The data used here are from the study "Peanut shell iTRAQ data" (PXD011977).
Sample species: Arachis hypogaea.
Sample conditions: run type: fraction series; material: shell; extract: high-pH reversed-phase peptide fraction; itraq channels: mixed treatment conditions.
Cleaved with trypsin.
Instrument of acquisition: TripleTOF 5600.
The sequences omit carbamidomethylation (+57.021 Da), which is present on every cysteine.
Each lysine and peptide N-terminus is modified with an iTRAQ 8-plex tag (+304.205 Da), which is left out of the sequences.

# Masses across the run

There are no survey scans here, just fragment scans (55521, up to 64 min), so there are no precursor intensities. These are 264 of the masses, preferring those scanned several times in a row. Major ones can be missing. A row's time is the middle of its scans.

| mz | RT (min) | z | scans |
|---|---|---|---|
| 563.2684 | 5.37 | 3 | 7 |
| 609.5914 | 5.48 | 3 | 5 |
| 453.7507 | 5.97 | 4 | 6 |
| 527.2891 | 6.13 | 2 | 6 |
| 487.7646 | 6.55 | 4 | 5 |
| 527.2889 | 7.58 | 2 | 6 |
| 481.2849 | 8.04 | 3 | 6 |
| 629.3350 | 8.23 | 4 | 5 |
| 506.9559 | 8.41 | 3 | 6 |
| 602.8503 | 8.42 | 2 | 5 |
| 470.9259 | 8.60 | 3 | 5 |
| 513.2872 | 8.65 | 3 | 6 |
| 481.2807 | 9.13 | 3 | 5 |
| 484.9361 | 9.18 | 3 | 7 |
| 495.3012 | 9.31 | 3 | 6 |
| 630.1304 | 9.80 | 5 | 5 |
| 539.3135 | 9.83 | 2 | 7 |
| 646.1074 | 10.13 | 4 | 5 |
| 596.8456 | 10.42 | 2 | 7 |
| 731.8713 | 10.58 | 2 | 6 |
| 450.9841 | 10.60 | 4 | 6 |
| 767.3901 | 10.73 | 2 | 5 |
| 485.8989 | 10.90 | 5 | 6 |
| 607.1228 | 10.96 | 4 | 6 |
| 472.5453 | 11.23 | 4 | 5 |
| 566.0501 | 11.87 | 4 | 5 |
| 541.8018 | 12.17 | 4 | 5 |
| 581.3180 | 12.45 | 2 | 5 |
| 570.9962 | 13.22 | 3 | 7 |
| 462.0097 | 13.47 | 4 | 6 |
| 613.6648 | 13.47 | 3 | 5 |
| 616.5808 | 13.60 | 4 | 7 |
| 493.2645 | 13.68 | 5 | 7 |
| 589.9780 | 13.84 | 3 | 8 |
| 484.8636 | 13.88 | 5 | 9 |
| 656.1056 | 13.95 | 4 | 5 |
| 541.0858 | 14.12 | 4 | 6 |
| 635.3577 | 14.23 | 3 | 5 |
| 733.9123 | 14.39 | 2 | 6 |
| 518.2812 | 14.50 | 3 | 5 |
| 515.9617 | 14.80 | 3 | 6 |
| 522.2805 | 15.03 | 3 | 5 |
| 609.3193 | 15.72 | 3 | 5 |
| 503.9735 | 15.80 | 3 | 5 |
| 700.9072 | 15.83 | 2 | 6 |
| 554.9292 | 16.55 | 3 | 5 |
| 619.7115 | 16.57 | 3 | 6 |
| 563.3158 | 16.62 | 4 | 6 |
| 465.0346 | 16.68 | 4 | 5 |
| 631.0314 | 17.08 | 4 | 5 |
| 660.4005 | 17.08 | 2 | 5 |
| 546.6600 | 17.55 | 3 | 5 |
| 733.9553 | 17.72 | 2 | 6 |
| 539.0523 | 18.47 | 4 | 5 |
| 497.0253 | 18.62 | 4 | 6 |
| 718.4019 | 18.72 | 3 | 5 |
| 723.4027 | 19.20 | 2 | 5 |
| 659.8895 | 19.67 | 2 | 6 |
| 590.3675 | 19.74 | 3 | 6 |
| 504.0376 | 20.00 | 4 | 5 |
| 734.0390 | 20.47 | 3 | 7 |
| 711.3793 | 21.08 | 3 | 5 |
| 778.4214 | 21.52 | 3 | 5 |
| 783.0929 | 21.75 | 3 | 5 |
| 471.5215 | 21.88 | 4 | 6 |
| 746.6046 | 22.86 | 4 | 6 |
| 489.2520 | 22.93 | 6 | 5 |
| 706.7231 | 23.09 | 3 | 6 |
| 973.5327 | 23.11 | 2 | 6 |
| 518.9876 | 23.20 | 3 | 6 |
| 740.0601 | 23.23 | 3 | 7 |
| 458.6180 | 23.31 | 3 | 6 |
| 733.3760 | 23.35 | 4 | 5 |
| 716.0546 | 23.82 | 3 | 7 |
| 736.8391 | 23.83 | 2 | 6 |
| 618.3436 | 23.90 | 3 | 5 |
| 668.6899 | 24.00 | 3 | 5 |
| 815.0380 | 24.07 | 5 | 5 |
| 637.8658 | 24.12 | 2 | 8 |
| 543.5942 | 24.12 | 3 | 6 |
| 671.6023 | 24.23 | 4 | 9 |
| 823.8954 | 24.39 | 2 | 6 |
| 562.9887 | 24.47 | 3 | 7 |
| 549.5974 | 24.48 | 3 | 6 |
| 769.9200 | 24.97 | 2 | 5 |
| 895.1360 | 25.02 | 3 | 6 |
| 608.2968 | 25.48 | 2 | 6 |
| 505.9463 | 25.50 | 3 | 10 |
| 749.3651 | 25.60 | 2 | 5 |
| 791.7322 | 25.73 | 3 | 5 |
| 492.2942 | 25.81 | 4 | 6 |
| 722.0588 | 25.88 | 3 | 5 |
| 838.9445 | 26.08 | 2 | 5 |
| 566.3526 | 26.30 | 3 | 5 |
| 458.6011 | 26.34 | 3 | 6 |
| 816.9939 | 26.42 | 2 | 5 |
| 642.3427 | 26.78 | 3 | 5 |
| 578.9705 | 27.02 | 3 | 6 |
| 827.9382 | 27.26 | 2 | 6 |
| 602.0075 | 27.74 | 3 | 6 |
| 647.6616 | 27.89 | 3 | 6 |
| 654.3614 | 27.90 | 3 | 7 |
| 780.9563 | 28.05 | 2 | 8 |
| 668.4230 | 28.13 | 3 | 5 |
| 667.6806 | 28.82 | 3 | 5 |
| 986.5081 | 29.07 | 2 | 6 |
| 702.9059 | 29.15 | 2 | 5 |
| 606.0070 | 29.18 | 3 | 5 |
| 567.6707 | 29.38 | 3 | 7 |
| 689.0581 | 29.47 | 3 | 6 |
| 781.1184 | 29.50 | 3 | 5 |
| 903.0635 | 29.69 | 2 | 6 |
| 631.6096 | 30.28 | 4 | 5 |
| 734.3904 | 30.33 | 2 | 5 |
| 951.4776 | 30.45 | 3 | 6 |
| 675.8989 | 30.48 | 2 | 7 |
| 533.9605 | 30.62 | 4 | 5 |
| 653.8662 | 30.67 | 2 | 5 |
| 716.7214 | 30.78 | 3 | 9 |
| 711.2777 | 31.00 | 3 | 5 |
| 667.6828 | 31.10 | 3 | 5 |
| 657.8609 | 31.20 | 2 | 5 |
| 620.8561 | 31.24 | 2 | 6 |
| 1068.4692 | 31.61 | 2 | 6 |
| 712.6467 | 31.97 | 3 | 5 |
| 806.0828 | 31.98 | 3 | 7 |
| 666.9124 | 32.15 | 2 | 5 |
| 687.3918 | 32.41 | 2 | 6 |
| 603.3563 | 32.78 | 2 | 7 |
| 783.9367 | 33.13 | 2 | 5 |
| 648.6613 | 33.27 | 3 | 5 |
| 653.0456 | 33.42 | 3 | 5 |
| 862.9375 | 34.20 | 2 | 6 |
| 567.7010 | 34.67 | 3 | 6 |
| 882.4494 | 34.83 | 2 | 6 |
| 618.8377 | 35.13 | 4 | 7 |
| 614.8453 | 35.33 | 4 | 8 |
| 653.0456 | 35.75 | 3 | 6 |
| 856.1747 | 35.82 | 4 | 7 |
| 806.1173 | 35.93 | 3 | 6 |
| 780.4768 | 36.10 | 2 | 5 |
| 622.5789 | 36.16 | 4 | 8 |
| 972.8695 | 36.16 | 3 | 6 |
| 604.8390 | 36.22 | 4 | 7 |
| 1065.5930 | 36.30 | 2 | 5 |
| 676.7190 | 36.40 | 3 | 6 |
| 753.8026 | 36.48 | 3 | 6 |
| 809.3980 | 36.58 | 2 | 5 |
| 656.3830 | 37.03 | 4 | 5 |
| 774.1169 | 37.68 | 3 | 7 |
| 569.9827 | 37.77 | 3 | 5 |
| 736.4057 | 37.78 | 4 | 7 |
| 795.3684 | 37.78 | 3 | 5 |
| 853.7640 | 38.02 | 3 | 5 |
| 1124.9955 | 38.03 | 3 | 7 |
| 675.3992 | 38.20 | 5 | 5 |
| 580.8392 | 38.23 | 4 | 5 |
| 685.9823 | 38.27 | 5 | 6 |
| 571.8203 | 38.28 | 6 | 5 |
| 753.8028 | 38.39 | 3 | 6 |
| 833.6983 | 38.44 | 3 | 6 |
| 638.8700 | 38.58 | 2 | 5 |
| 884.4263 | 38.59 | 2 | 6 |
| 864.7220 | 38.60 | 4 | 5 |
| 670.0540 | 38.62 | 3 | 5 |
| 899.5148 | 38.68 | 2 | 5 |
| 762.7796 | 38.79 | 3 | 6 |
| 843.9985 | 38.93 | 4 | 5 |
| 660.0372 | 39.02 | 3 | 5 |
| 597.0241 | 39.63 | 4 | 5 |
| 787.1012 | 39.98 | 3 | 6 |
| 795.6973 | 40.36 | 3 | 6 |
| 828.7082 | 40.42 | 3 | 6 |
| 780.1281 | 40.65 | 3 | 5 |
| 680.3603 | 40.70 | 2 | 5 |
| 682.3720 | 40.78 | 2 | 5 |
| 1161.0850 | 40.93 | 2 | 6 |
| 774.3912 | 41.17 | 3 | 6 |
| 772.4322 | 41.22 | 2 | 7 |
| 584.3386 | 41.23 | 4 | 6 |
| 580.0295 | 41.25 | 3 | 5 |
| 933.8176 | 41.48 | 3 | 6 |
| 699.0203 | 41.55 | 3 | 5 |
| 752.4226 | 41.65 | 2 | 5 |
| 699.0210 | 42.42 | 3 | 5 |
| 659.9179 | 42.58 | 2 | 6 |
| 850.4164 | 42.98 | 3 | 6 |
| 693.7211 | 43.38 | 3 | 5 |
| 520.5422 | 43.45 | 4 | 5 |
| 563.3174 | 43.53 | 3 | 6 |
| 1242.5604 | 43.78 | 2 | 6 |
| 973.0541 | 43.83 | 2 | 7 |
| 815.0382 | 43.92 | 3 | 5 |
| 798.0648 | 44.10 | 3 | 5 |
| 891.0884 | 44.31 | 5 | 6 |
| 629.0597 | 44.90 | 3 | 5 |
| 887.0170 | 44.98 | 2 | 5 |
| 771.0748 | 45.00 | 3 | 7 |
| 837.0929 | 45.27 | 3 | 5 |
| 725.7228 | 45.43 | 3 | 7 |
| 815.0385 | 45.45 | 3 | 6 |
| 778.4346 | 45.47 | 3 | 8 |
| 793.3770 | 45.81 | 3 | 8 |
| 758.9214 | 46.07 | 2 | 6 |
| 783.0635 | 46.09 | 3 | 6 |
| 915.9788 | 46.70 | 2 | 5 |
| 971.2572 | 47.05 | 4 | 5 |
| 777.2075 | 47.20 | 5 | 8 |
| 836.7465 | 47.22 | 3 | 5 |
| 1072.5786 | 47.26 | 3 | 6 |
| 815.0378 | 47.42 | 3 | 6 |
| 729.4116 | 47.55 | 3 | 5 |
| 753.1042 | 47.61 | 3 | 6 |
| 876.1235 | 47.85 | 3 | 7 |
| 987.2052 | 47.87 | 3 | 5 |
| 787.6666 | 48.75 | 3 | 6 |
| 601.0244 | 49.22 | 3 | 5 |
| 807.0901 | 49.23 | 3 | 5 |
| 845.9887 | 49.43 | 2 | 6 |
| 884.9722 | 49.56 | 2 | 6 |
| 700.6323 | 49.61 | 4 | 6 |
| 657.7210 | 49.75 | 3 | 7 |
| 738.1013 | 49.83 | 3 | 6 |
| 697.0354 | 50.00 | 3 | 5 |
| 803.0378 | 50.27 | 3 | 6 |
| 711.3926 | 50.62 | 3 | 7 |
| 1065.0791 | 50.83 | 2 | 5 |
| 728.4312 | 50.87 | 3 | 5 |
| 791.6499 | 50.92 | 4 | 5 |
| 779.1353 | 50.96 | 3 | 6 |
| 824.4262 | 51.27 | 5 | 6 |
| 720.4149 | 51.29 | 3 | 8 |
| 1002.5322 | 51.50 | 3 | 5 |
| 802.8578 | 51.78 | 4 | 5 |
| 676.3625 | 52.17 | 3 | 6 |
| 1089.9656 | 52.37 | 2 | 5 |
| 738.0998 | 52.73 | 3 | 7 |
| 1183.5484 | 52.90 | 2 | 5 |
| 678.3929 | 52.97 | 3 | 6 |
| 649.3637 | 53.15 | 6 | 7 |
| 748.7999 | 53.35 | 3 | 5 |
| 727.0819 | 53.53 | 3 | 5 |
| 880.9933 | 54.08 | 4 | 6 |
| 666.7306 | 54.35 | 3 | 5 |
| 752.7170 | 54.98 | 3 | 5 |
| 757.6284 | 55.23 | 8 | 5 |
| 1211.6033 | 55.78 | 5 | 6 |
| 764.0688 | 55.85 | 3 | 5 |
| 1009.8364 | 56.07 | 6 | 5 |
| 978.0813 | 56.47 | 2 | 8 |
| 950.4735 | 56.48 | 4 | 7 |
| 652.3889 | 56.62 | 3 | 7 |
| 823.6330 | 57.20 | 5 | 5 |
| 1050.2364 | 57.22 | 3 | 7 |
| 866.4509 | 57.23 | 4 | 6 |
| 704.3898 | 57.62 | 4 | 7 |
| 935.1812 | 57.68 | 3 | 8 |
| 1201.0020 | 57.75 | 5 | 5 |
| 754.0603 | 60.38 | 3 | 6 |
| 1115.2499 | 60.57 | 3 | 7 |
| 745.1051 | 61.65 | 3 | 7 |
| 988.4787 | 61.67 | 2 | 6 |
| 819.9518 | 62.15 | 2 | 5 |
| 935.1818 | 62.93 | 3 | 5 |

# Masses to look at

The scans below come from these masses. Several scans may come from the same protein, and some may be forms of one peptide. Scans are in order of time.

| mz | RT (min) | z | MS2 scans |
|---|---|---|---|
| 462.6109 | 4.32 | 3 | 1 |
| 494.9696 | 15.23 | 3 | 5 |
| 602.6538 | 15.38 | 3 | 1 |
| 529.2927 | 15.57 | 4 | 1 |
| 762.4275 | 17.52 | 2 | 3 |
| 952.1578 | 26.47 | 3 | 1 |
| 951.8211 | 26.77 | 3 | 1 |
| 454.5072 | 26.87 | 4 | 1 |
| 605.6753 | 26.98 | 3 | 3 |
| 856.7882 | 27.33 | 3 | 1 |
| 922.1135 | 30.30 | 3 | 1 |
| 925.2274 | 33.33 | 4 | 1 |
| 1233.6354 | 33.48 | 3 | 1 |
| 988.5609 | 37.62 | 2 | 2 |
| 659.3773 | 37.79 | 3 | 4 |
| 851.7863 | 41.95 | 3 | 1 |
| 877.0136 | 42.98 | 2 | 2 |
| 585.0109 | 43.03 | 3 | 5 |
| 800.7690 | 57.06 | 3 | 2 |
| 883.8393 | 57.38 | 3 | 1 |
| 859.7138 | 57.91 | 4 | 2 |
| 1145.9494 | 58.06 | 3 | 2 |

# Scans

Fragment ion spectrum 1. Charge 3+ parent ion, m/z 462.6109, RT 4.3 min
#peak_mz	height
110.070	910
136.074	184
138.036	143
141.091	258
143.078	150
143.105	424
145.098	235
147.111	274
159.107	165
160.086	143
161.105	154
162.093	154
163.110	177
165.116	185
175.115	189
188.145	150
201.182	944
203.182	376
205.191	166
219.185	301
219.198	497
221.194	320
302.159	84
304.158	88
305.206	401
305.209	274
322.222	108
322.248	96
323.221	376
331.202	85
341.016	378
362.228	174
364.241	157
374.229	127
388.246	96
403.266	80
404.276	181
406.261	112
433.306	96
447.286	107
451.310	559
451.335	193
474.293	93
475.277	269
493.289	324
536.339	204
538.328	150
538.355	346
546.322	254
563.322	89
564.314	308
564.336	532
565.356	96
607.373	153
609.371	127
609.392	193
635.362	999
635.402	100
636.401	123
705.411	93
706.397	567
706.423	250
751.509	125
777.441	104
Fragment ions:
451.310: y1 +K
538.355: y2 +S
609.392: y3 +A
406.261: b1 +T
493.289: b2 +S
564.336: b3 +A
635.362: b4 +A
706.397: b5 +A
777.441: b6 +A
433.306: y1-H2O
475.277: b2-H2O
546.322: b3-H2O
536.339: a3
607.373: a4
Proposed sequence: TSAAAAASK 99%

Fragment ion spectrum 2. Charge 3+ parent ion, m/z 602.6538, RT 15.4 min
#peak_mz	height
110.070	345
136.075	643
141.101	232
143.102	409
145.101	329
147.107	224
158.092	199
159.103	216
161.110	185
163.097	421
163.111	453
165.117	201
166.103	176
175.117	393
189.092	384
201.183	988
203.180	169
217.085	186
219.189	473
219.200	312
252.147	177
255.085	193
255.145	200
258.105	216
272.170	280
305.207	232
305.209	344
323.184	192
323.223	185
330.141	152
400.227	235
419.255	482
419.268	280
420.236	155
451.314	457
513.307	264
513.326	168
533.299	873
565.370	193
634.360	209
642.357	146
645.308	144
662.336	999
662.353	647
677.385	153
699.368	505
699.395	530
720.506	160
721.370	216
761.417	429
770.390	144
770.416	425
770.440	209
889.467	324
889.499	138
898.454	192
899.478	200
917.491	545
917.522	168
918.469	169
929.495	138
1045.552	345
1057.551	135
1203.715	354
Fragment ions:
175.117: y1 +R
272.170: y2 +P
400.227: y3 +Q
513.307: y4 +I
642.357: y5 +E
699.368: y6 +G
770.416: y7 +A
917.491: y8 +F
1045.552: y9 +Q
419.255: b1 +N
533.299: b2 +N
662.336: b3 +E
761.417: b4 +V
889.467: b5 +Q
158.092: y1-NH3
255.145: y2-NH3
899.478: y8-H2O
645.308: b3-NH3
Proposed sequence: NNEVQFAGEIQPR 99%

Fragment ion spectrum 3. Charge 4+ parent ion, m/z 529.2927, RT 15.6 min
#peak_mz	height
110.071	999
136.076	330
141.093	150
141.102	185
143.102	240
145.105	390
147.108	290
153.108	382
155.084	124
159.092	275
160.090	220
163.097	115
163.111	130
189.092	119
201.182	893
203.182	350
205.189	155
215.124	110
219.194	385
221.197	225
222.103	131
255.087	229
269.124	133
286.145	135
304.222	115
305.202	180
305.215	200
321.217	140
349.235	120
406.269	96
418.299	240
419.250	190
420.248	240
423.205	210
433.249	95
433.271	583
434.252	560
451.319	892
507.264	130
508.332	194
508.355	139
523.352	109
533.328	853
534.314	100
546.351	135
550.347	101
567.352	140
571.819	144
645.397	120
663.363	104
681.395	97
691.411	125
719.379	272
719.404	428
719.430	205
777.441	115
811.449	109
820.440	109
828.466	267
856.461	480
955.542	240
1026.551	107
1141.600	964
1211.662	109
Fragment ions:
451.319: y1 +K
777.441: y4 +PND
434.252: b1 +E
533.328: b2 +V
719.404: b3 +W
856.461: b4 +H
955.542: b5 +V
1026.551: b6 +A
1141.600: b7 +D
663.363: y3-NH3
691.411: a3
828.466: a4
110.071: Imm-H
159.092: Imm-W
305.215: intact tag
Proposed sequence: EVWHVADVPPNDK 99%

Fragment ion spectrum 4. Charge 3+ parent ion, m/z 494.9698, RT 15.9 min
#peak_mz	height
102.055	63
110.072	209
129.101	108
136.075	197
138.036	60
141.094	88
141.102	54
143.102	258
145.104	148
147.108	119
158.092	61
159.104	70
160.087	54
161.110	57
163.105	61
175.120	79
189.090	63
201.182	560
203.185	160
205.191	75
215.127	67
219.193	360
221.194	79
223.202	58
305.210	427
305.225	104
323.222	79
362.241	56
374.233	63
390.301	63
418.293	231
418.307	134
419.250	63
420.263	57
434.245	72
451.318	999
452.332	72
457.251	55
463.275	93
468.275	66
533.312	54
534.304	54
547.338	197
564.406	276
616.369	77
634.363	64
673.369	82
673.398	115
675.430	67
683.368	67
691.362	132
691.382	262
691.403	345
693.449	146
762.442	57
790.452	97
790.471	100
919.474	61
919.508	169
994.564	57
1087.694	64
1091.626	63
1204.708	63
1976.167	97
Fragment ions:
451.318: y1 +K
564.406: y2 +L
693.449: y3 +E
533.312: y7²⁺
418.293: b1 +L
547.338: b2 +E
634.363: b3 +S
691.403: b4 +G
790.452: b5 +V
919.508: b6 +E
675.430: y3-H2O
616.369: b3-H2O
390.301: a1
102.055: Imm-E
Proposed sequence: LESGVELK 99%

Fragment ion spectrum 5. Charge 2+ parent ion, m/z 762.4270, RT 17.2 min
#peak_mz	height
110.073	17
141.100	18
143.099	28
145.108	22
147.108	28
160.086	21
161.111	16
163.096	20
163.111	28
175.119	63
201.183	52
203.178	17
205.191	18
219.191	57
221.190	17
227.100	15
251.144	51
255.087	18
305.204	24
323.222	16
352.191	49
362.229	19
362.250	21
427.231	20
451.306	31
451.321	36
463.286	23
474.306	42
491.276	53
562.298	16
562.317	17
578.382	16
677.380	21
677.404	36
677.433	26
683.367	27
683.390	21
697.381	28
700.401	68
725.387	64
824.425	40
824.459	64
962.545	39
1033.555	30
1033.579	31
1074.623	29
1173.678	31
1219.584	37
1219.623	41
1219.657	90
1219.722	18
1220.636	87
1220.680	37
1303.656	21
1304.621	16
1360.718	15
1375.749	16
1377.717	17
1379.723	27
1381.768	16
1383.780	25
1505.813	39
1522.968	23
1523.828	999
Fragment ions:
175.119: y1 +R
474.306: y4 +SIV
700.401: y6 +PE
962.545: y8 +YV
1033.579: y9 +A
362.229: b1 +G
491.276: b2 +E
562.317: b3 +A
725.387: b4 +Y
824.459: b5 +V
683.367: y6-NH3
463.286: a2
Proposed sequence: GEAYVPESIVR 99%

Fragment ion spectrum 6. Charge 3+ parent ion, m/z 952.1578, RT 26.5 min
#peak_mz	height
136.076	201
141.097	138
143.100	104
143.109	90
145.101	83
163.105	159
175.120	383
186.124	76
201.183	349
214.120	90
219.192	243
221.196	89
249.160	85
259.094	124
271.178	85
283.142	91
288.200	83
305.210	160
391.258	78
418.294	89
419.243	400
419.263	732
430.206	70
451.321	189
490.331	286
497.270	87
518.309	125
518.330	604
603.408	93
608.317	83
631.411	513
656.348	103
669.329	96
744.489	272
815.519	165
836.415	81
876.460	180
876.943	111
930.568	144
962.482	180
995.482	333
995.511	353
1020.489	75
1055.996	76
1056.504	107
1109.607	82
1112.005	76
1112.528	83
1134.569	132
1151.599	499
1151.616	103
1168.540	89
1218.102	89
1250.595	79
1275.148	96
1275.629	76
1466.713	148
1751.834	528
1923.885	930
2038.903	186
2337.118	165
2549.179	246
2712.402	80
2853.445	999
Fragment ions:
175.120: y1 +R
288.200: y2 +I
995.482: y8
1151.599: y9 +R
669.329: y11²⁺ +AD
1466.713: y12 +E
1751.834: y15 +GVE
1923.885: y17 +GD
2038.903: y18 +N[Deamidated]
1112.005: y20²⁺ +IA
1168.540: y21²⁺ +I
1218.102: y22²⁺ +V
419.263: b1 +N
518.330: b2 +V
631.411: b3 +I
744.489: b4 +I
815.519: b5 +A
930.568: b6 +N[Deamidated]
271.178: y2-NH3
1134.569: y9-NH3
2549.179: b21-NH3
391.258: a1
490.331: a2
603.408: a3
2853.445: precursor
259.094: internal EE
136.076: Imm-Y
Proposed sequence: NVIIAN[Deamidated]GDGVEEADRPNEGFYIR isolated at M+1 90%

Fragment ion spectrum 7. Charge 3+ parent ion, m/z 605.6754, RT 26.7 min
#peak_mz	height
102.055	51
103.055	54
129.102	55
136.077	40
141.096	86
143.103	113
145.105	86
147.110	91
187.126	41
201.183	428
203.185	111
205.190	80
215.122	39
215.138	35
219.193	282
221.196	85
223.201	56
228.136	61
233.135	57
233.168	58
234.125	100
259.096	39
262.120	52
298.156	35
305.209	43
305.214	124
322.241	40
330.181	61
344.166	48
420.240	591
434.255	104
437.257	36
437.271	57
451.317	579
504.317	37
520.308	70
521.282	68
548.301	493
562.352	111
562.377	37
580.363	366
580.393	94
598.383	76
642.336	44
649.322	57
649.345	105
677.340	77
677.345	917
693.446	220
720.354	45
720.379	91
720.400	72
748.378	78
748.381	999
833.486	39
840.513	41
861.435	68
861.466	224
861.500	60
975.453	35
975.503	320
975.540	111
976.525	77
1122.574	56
Fragment ions:
451.317: y1 +K
580.363: y2 +E
693.446: y3 +L
840.513: y4 +F
420.240: b1 +D
548.301: b2 +Q
677.340: b3 +E
748.378: b4 +A
861.466: b5 +I
975.503: b6 +N
1122.574: b7 +F
562.352: y2-H2O
520.308: a2
649.345: a3
720.379: a4
102.055: Imm-E
305.214: intact tag
Proposed sequence: DQEAINFLEK 99%

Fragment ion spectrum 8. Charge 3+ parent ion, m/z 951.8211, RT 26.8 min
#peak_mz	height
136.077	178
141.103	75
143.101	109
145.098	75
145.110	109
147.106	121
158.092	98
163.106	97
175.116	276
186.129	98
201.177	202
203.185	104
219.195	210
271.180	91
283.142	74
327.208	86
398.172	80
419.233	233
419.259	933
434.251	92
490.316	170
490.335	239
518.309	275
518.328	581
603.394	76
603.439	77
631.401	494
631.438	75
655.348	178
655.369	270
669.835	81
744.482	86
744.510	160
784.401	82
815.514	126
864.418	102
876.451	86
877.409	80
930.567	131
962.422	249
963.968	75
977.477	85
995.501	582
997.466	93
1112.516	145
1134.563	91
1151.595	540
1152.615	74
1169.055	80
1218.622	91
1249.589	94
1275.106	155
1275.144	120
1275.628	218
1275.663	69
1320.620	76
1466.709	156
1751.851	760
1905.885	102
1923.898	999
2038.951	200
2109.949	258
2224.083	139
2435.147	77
Fragment ions:
175.116: y1 +R
655.348: y5
784.401: y6 +E
995.501: y8 +PN
1151.595: y9 +R
1466.709: y12 +EAD
1751.851: y15 +GVE
1923.898: y17 +GD
2038.951: y18 +N[Deamidated]
2109.949: y19 +A
2435.147: y22 +VII
419.259: b1 +N
518.328: b2 +V
631.401: b3 +I
744.482: b4 +I
815.514: b5 +A
930.567: b6 +N[Deamidated]
158.092: y1-NH3
271.180: y2-NH3
977.477: y8-H2O
1134.563: y9-NH3
1249.589: y10-NH3
1320.620: y11-NH3
1905.885: y17-H2O
1275.106: b21-NH3²⁺
490.335: a2
136.077: Imm-Y
Proposed sequence: NVIIAN[Deamidated]GDGVEEADRPNEGFYIR 98%

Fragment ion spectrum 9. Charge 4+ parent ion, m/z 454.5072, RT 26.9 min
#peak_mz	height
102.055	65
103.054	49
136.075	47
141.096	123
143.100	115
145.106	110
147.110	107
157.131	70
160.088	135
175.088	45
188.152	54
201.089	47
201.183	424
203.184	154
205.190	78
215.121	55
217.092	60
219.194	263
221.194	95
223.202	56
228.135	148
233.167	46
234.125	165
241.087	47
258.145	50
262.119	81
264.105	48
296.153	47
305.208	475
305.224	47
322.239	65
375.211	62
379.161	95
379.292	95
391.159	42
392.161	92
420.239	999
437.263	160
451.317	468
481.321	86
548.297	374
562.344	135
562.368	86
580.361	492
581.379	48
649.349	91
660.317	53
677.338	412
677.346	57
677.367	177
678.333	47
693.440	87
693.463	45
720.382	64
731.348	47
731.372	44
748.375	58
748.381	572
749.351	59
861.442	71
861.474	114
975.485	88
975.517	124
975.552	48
The same neutral mass as scan 7, in a different charge state and at about the same time. Shared peaks include that scan's b1, b2, b3, b4, y1, y2 and y3.
Fragment ions:
451.317: y1 +K
580.361: y2 +E
693.440: y3 +L
420.239: b1 +D
548.297: b2 +Q
677.338: b3 +E
748.375: b4 +A
562.344: y2-H2O
660.317: b3-NH3
731.348: b4-NH3
649.349: a3
720.382: a4
102.055: Imm-E
Proposed sequence: DQEAINFLEK 99%

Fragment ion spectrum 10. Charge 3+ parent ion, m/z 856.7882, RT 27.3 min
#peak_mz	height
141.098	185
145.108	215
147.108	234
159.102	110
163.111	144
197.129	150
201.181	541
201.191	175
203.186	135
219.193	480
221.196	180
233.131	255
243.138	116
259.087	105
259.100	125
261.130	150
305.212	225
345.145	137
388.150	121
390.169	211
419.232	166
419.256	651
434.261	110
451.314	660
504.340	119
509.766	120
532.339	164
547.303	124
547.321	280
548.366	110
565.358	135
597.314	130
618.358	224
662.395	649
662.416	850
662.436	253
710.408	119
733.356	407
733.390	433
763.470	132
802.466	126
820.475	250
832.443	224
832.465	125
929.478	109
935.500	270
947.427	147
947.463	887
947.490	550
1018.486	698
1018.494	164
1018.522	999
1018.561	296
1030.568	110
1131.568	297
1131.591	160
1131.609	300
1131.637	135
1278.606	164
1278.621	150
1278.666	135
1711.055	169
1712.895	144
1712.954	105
Fragment ions:
451.314: y1 +K
565.358: y2 +N
662.416: y3 +P
763.470: y4 +T
820.475: y5 +G
935.500: y6 +D
419.256: b1 +N
547.321: b2 +Q
618.358: b3 +A
733.390: b4 +D
832.443: b5 +V
947.463: b6 +D
1018.522: b7 +A
1131.591: b8 +I
1278.621: b9 +M[Oxidation]
802.466: y5-H2O
1030.568: y7-H2O
929.478: b6-H2O
390.169: internal M[Oxidation]LE
305.212: intact tag
Proposed sequence: NQADVDAIM[Oxidation]LEIDGTPNK 99%

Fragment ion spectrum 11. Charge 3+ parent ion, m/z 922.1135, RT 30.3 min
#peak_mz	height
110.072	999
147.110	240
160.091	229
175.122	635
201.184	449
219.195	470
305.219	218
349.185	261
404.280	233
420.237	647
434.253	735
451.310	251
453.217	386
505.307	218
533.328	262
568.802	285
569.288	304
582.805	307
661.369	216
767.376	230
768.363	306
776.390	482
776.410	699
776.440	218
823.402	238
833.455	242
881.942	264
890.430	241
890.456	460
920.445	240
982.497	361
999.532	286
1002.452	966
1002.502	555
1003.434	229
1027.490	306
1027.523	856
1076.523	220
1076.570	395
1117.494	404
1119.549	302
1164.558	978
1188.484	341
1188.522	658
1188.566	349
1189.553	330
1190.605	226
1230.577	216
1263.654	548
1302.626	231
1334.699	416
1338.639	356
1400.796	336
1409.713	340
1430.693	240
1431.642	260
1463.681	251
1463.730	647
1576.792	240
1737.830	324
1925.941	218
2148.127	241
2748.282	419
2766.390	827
Fragment ions:
175.122: y1 +R
453.217: y3 +YD
768.363: y6 +VSE
1002.452: y8 +YA
1117.494: y9 +D
1188.522: y10 +A
1737.830: y15
420.237: b1 +D
533.328: b2 +L
661.369: b3 +Q
776.410: b4 +N[Deamidated]
890.456: b5 +N
1027.523: b6 +H
1164.558: b7 +H
1263.654: b8 +V
1334.699: b9 +A
1463.730: b10 +E
1576.792: b11 +I
881.942: b13²⁺ +AD
1925.941: b14 +Y
110.072: Imm-H
Proposed sequence: DLQN[Deamidated]NHHVAEIADYAVSEYDR 90%; DLQ[Deamidated]NNHHVAEIADYAVSEYDR 5%
These differ only in where the modification sits.

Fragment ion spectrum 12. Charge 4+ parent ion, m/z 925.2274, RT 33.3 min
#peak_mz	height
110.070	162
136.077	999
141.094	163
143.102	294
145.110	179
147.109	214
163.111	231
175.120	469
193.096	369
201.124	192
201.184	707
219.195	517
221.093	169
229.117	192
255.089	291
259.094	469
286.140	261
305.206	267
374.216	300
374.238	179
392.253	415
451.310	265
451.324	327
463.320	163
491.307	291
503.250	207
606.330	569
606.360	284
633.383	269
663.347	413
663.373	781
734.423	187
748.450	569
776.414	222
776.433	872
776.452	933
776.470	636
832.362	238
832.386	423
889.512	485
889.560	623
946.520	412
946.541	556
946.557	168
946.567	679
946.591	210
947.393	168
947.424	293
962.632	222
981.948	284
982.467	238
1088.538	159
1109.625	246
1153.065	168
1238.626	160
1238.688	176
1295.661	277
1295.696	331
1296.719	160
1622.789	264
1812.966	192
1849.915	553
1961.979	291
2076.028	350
Fragment ions:
175.120: y1 +R
374.216: y3 +AQ
503.250: y4 +E
832.386: y7 +AEE
947.393: y8 +D
1622.789: y12
2076.028: y16
491.307: b2 +SV
606.330: b3 +N[Deamidated]
663.373: b4 +G
776.452: b5 +L
889.512: b6 +L
946.557: b7 +G
1109.625: b8 +Y
1295.661: b10 +EG
463.320: a2
748.450: a5
286.140: internal N[Deamidated]GL
136.077: Imm-Y
Proposed sequence: SVN[Deamidated]GLLGYEGVEVINPEGGKEDAEEEAQR 95%

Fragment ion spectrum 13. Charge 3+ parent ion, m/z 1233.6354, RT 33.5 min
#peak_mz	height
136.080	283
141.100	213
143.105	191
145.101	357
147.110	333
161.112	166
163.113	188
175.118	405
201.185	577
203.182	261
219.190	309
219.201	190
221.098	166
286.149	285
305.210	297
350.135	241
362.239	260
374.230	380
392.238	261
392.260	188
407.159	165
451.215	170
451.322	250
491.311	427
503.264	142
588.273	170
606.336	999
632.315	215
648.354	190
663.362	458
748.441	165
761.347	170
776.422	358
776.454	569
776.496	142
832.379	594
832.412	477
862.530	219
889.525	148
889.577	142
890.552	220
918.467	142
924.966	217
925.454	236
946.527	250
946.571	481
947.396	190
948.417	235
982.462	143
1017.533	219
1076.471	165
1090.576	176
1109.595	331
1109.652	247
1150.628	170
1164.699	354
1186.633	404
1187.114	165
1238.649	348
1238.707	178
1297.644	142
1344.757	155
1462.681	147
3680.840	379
Fragment ions:
175.118: y1 +R
503.264: y4 +EAQ
761.347: y6 +EE
832.379: y7 +A
947.396: y8 +D
924.966: y14²⁺
392.238: b1 +S
491.311: b2 +V
606.336: b3 +N[Deamidated]
663.362: b4 +G
776.454: b5 +L
889.525: b6 +L
1109.595: b8 +GY
1238.649: b9 +E
286.149: y2-NH3
350.135: internal GYE
305.210: intact tag
Proposed sequence: SVN[Deamidated]GLLGYEGVEVINPEGGKEDAEEEAQR isolated at M+1 85%; SVN[Deamidated]GLLGYEGVEVIN[Deamidated]PEGGKEDAEEEAQR 5%
Either deamidation, or the instrument picked a heavier isotope.

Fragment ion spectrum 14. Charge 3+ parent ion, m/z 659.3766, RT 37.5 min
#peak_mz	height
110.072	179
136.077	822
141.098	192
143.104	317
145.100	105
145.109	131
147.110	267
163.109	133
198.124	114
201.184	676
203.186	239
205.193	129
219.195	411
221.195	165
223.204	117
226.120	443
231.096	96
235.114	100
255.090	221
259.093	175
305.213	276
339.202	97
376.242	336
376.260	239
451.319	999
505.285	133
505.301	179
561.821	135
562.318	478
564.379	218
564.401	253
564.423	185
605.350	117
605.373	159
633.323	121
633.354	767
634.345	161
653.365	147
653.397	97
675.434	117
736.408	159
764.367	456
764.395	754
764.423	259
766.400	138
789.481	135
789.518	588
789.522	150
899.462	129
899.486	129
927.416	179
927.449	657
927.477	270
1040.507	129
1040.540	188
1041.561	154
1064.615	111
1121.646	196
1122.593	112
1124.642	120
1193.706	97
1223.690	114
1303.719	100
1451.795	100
Fragment ions:
451.319: y1 +K
564.401: y2 +I
789.518: y4 +PQ
736.408: y10²⁺
376.242: b1 +A
505.285: b2 +E
562.318: b3 +G
633.354: b4 +A
764.395: b5 +M
927.449: b6 +Y
1040.540: b7 +L
675.434: y3-NH3
899.462: a6
653.365: precursor-H2O³⁺
198.124: internal PQ-CO
226.120: internal PQ
339.202: internal PQI
136.077: Imm-Y
305.213: intact tag
Proposed sequence: AEGAMYLFPQIK 99%

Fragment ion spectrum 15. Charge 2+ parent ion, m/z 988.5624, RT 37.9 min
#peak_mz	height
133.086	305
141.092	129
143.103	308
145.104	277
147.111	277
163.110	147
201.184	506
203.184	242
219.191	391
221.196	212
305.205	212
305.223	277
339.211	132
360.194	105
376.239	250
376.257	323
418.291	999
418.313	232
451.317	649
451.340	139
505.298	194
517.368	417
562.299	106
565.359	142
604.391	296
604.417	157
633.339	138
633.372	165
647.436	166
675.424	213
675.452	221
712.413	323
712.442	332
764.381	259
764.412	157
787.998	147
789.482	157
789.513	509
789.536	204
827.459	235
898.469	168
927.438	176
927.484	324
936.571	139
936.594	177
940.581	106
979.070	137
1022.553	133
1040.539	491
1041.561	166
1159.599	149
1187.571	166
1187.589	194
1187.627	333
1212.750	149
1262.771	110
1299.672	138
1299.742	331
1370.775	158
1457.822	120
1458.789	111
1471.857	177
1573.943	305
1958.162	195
The same neutral mass as scan 14, in a different charge state and at about the same time. The peaks in common include that scan's b4, b5, b6, b7, y1 and y4.
Fragment ions:
451.317: y1 +K
789.513: y4 +PQI
936.571: y5 +F
1212.750: y7 +YL
1471.857: y10 +GAM
376.257: b1 +A
505.298: b2 +E
633.339: b4 +GA
764.381: b5 +M
927.438: b6 +Y
1040.539: b7 +L
1187.589: b8 +F
675.424: y3-NH3
Proposed sequence: AEGAMYLFPQIK 99%

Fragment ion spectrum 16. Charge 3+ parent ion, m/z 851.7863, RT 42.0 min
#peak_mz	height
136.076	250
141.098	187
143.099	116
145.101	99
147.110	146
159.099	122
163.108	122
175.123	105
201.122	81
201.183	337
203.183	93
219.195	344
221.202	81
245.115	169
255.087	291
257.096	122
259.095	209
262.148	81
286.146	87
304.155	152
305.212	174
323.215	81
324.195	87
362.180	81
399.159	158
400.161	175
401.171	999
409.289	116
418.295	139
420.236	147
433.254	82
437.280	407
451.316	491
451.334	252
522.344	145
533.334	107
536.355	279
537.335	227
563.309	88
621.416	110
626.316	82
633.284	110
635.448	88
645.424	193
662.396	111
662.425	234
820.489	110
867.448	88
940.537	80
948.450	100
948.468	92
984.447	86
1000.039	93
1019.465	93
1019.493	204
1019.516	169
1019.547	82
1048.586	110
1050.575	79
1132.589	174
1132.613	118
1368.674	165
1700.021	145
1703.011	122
Relative to scan 10, this peptide measures about 15.01 Da lighter. The peaks in common include that scan's y1, y3 and y5.
Fragment ions:
451.316: y1 +K
662.425: y3 +PN
820.489: y5 +GT
1048.586: y7 +ID
420.236: b1 +N[Deamidated]
948.450: b6
1019.493: b7 +A
1132.589: b8 +I
305.212: intact tag
Proposed sequence: N[Deamidated]QADVDAIMLEIDGTPNK 70%; other 30%

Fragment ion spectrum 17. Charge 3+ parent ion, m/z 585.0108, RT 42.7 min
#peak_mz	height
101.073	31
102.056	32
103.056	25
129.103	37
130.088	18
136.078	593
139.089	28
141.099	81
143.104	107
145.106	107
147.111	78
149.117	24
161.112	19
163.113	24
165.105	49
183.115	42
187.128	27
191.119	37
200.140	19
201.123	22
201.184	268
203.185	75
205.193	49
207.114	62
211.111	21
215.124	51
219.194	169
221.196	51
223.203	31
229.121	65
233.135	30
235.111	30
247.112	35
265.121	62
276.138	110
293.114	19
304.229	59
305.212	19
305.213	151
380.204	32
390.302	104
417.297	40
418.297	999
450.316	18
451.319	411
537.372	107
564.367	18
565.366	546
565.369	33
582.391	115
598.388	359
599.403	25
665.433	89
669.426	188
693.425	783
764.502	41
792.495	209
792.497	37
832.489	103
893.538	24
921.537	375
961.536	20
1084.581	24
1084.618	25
Fragment ions:
451.319: y1 +K
598.388: y2 +F
669.426: y3 +A
832.489: y4 +Y
961.536: y5 +E
418.297: b1 +L
565.366: b2 +F
693.425: b3 +Q
792.495: b4 +V
921.537: b5 +E
390.302: a1
537.372: a2
665.433: a3
764.502: a4
893.538: a5
201.123: internal VE-CO
229.121: internal VE
265.121: internal EY-CO
293.114: internal EY
101.073: Imm-Q
102.056: Imm-E
136.078: Imm-Y
305.213: intact tag
Proposed sequence: LFQVEYAFK 99%

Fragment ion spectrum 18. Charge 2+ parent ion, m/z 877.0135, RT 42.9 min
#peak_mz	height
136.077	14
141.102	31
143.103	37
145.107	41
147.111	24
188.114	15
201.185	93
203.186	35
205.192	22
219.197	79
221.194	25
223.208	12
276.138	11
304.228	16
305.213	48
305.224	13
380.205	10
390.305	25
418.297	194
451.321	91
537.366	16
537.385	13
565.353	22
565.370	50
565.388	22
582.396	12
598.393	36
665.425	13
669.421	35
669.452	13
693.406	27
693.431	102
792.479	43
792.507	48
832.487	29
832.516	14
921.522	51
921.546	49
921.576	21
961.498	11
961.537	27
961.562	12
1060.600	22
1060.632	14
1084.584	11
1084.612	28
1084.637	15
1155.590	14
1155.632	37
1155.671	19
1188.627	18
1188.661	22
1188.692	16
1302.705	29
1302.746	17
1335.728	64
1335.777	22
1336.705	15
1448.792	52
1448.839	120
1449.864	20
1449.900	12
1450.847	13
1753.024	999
The same neutral mass as scan 17, at another charge and at about the same time. The peaks in common include scan 17's b3, b4, b5, y1, y2, y3, y4 and y5.
Fragment ions:
451.321: y1 +K
598.393: y2 +F
669.421: y3 +A
832.487: y4 +Y
961.537: y5 +E
1060.600: y6 +V
1188.661: y7 +Q
1335.728: y8 +F
418.297: b1 +L
565.370: b2 +F
693.431: b3 +Q
792.479: b4 +V
921.546: b5 +E
1084.584: b6 +Y
1155.632: b7 +A
1302.705: b8 +F
390.305: a1
537.366: a2
665.425: a3
1753.024: precursor
136.077: Imm-Y
305.213: intact tag
Proposed sequence: LFQVEYAFK 99%

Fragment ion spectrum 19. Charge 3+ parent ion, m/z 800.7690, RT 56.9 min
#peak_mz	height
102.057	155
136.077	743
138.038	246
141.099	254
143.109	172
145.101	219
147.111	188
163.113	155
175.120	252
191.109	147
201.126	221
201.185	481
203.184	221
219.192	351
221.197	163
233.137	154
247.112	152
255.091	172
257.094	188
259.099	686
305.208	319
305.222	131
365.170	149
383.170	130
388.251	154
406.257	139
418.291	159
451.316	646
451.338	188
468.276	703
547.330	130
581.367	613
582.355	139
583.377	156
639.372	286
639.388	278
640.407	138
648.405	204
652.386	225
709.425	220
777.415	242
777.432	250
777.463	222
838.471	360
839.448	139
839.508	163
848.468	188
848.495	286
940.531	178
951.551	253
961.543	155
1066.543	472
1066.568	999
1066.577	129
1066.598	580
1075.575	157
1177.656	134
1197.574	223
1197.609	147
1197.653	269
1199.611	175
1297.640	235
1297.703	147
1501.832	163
Fragment ions:
451.316: y1 +K
582.355: y2 +M
639.388: y3 +G
839.508: y5 +SL
940.531: y6 +T
468.276: b1 +Y
581.367: b2 +I
652.386: b3 +A
709.425: b4 +G
838.471: b5 +E
951.551: b6 +L
1066.568: b7 +D
1197.609: b8 +M
136.077: Imm-Y
Proposed sequence: YIAGELDMVYTSLGMK isolated at M+1 90%

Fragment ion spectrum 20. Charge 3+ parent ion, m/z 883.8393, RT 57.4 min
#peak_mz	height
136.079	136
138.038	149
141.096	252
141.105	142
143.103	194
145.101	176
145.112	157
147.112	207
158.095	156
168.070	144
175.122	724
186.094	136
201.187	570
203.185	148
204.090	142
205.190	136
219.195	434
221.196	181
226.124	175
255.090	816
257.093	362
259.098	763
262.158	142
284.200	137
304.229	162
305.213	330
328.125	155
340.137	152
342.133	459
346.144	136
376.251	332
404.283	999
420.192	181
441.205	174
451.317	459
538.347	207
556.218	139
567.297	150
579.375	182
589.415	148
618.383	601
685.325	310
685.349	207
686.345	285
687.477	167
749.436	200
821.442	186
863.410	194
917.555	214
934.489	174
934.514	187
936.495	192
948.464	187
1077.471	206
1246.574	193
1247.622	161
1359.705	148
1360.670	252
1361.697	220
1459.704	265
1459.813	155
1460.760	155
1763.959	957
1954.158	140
Fragment ions: nothing assigned
Proposed sequence: unknown

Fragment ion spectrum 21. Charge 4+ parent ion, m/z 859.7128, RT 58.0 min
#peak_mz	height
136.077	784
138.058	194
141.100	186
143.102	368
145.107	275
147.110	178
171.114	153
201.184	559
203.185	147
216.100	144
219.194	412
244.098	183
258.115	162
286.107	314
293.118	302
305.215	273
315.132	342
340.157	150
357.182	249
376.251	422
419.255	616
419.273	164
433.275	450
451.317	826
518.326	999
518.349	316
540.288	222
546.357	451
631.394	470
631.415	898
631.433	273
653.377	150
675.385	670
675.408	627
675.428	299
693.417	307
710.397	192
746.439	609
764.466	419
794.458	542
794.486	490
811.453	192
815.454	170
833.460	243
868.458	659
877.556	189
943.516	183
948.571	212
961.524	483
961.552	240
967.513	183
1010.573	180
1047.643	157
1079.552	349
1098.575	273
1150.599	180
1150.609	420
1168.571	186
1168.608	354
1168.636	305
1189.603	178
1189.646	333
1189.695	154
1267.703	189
Fragment ions:
451.317: y1 +K
653.377: y3 +SD
710.397: y4 +G
811.453: y5 +T
868.458: y6 +G
1098.575: y8 +MV
419.255: b1 +N
518.326: b2 +V
631.415: b3 +L
794.458: b4 +Y
1168.608: b8
1267.703: b9 +V
1079.552: b7-H2O
1150.609: b8-H2O
136.077: Imm-Y
Proposed sequence: NVLYTDSAVAGEAAGISMGLLMVGTGSDK 90%
Apparently also in the isolation window: AGLEASQIDFYEINEAFSVVALANQK (4+), giving b3 546.357, y3 693.417, b5 746.439, b6 833.460, y6 948.571, b7 961.524, y7 1047.643

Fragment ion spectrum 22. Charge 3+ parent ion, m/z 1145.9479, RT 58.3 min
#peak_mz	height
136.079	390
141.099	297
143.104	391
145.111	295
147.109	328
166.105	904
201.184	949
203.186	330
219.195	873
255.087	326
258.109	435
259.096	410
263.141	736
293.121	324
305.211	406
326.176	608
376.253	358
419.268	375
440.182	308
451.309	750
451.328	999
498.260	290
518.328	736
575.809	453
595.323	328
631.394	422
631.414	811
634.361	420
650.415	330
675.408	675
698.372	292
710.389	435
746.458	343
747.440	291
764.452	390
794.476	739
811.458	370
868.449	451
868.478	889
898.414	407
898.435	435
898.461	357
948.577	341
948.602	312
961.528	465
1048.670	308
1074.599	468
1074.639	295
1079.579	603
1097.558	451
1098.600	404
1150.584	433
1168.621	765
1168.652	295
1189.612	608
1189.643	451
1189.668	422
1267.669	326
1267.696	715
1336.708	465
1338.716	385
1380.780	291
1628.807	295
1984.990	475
The same neutral mass as scan 21, at another charge and at about the same time. Recurring here: scan 21's b4, b8, b9, y1, y4, y5, y6 and y8.
Fragment ions:
451.328: y1 +K
710.389: y4 +GSD
811.458: y5 +T
868.478: y6 +G
1098.600: y8 +MV
518.328: b2 +NV
631.414: b3 +L
794.476: b4 +Y
1168.621: b8
1267.696: b9 +V
1338.716: b10 +A
1079.579: b7-H2O
258.109: internal AGE
136.079: Imm-Y
Proposed sequence: NVLYTDSAVAGEAAGISMGLLMVGTGSDK 90%
Apparently also in the isolation window: AGLEASQIDFYEINEAFSVVALANQK (3+), giving b7 961.528, b9 1189.643, b10 1336.708, b15 1984.990

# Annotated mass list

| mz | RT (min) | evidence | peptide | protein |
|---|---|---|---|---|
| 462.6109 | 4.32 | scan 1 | TSAAAAASK | Histone H2A (A0A444WXG3) |
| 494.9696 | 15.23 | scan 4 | LESGVELK | Glucose-1-phosphate adenylyltransferase (A0A445CBZ6) |
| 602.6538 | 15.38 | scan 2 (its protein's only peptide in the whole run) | NNEVQFAGEIQPR | Zinc finger ZPR1-type domain-containing protein (A0A445DHB3) (rests on one peptide) |
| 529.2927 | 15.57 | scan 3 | EVWHVADVPPNDK | Oxysterol-binding protein (A0A445A9I3) |
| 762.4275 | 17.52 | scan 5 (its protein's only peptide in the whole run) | GEAYVPESIVR | Gfo/Idh/MocA-like oxidoreductase N-terminal domain-containing protein (A0A445ASA4) (rests on one peptide) |
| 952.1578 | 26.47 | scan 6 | NVIIAN[Deamidated]GDGVEEADRPNEGFYIR isolated at M+1 | Glucose-1-phosphate adenylyltransferase (A0A445CBZ6) |
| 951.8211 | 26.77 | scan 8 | NVIIAN[Deamidated]GDGVEEADRPNEGFYIR | Glucose-1-phosphate adenylyltransferase (A0A445CBZ6) |
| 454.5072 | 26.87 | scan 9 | DQEAINFLEK | Proteasome subunit alpha type (A0A445ANY1) |
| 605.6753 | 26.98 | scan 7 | DQEAINFLEK | Proteasome subunit alpha type (A0A445ANY1) |
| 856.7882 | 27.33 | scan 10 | NQADVDAIM[Oxidation]LEIDGTPNK | phosphopyruvate hydratase (A0A444X7E6) |
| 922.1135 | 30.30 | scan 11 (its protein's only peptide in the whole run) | DLQN[Deamidated]NHHVAEIADYAVSEYDR (site uncertain) | Cystatin domain-containing protein (A0A445DJF9) (rests on one peptide) |
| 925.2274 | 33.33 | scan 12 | SVN[Deamidated]GLLGYEGVEVINPEGGKEDAEEEAQR | Oxysterol-binding protein (A0A445A9I3) |
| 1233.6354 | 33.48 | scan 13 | SVN[Deamidated]GLLGYEGVEVINPEGGKEDAEEEAQR isolated at M+1 | Oxysterol-binding protein (A0A445A9I3) |
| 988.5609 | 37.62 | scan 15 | AEGAMYLFPQIK | alanine transaminase (A0A445AD24) |
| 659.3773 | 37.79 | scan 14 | AEGAMYLFPQIK | alanine transaminase (A0A445AD24) |
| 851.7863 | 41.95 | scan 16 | N[Deamidated]QADVDAIMLEIDGTPNK (uncertain) | phosphopyruvate hydratase (A0A444X7E6), if the peptide is right |
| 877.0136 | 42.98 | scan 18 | LFQVEYAFK | Proteasome subunit alpha type (A0A445ANY1) |
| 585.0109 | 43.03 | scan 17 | LFQVEYAFK | Proteasome subunit alpha type (A0A445ANY1) |
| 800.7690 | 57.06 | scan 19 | YIAGELDMVYTSLGMK isolated at M+1 | soluble epoxide hydrolase (A0A444XYN2) |
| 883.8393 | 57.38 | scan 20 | unlabelled | - |
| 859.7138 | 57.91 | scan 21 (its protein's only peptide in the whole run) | NVLYTDSAVAGEAAGISMGLLMVGTGSDK | 26S proteasome non-ATPase regulatory subunit 1 homolog (A0A444ZUD7) (rests on one peptide) |
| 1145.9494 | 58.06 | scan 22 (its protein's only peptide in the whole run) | NVLYTDSAVAGEAAGISMGLLMVGTGSDK | 26S proteasome non-ATPase regulatory subunit 1 homolog (A0A444ZUD7) (rests on one peptide) |

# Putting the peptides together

- Scans 3, 12 and 13: 2 peptides of Oxysterol-binding protein (Ahy_B03g068376, A0A445A9I3). These scans cover residues 30-58 and 315-327 of its 456 residues.
- Scans 4, 6 and 8: 2 peptides of Glucose-1-phosphate adenylyltransferase (Ahy_A07g034486, A0A445CBZ6). These scans cover residues 423-430 and 479-501 of its 519 residues.
- Scans 7, 9, 17 and 18: 2 peptides of Proteasome subunit alpha type (Ahy_A01g004655, A0A445ANY1). These scans cover residues 22-30 and 172-181 of its 246 residues.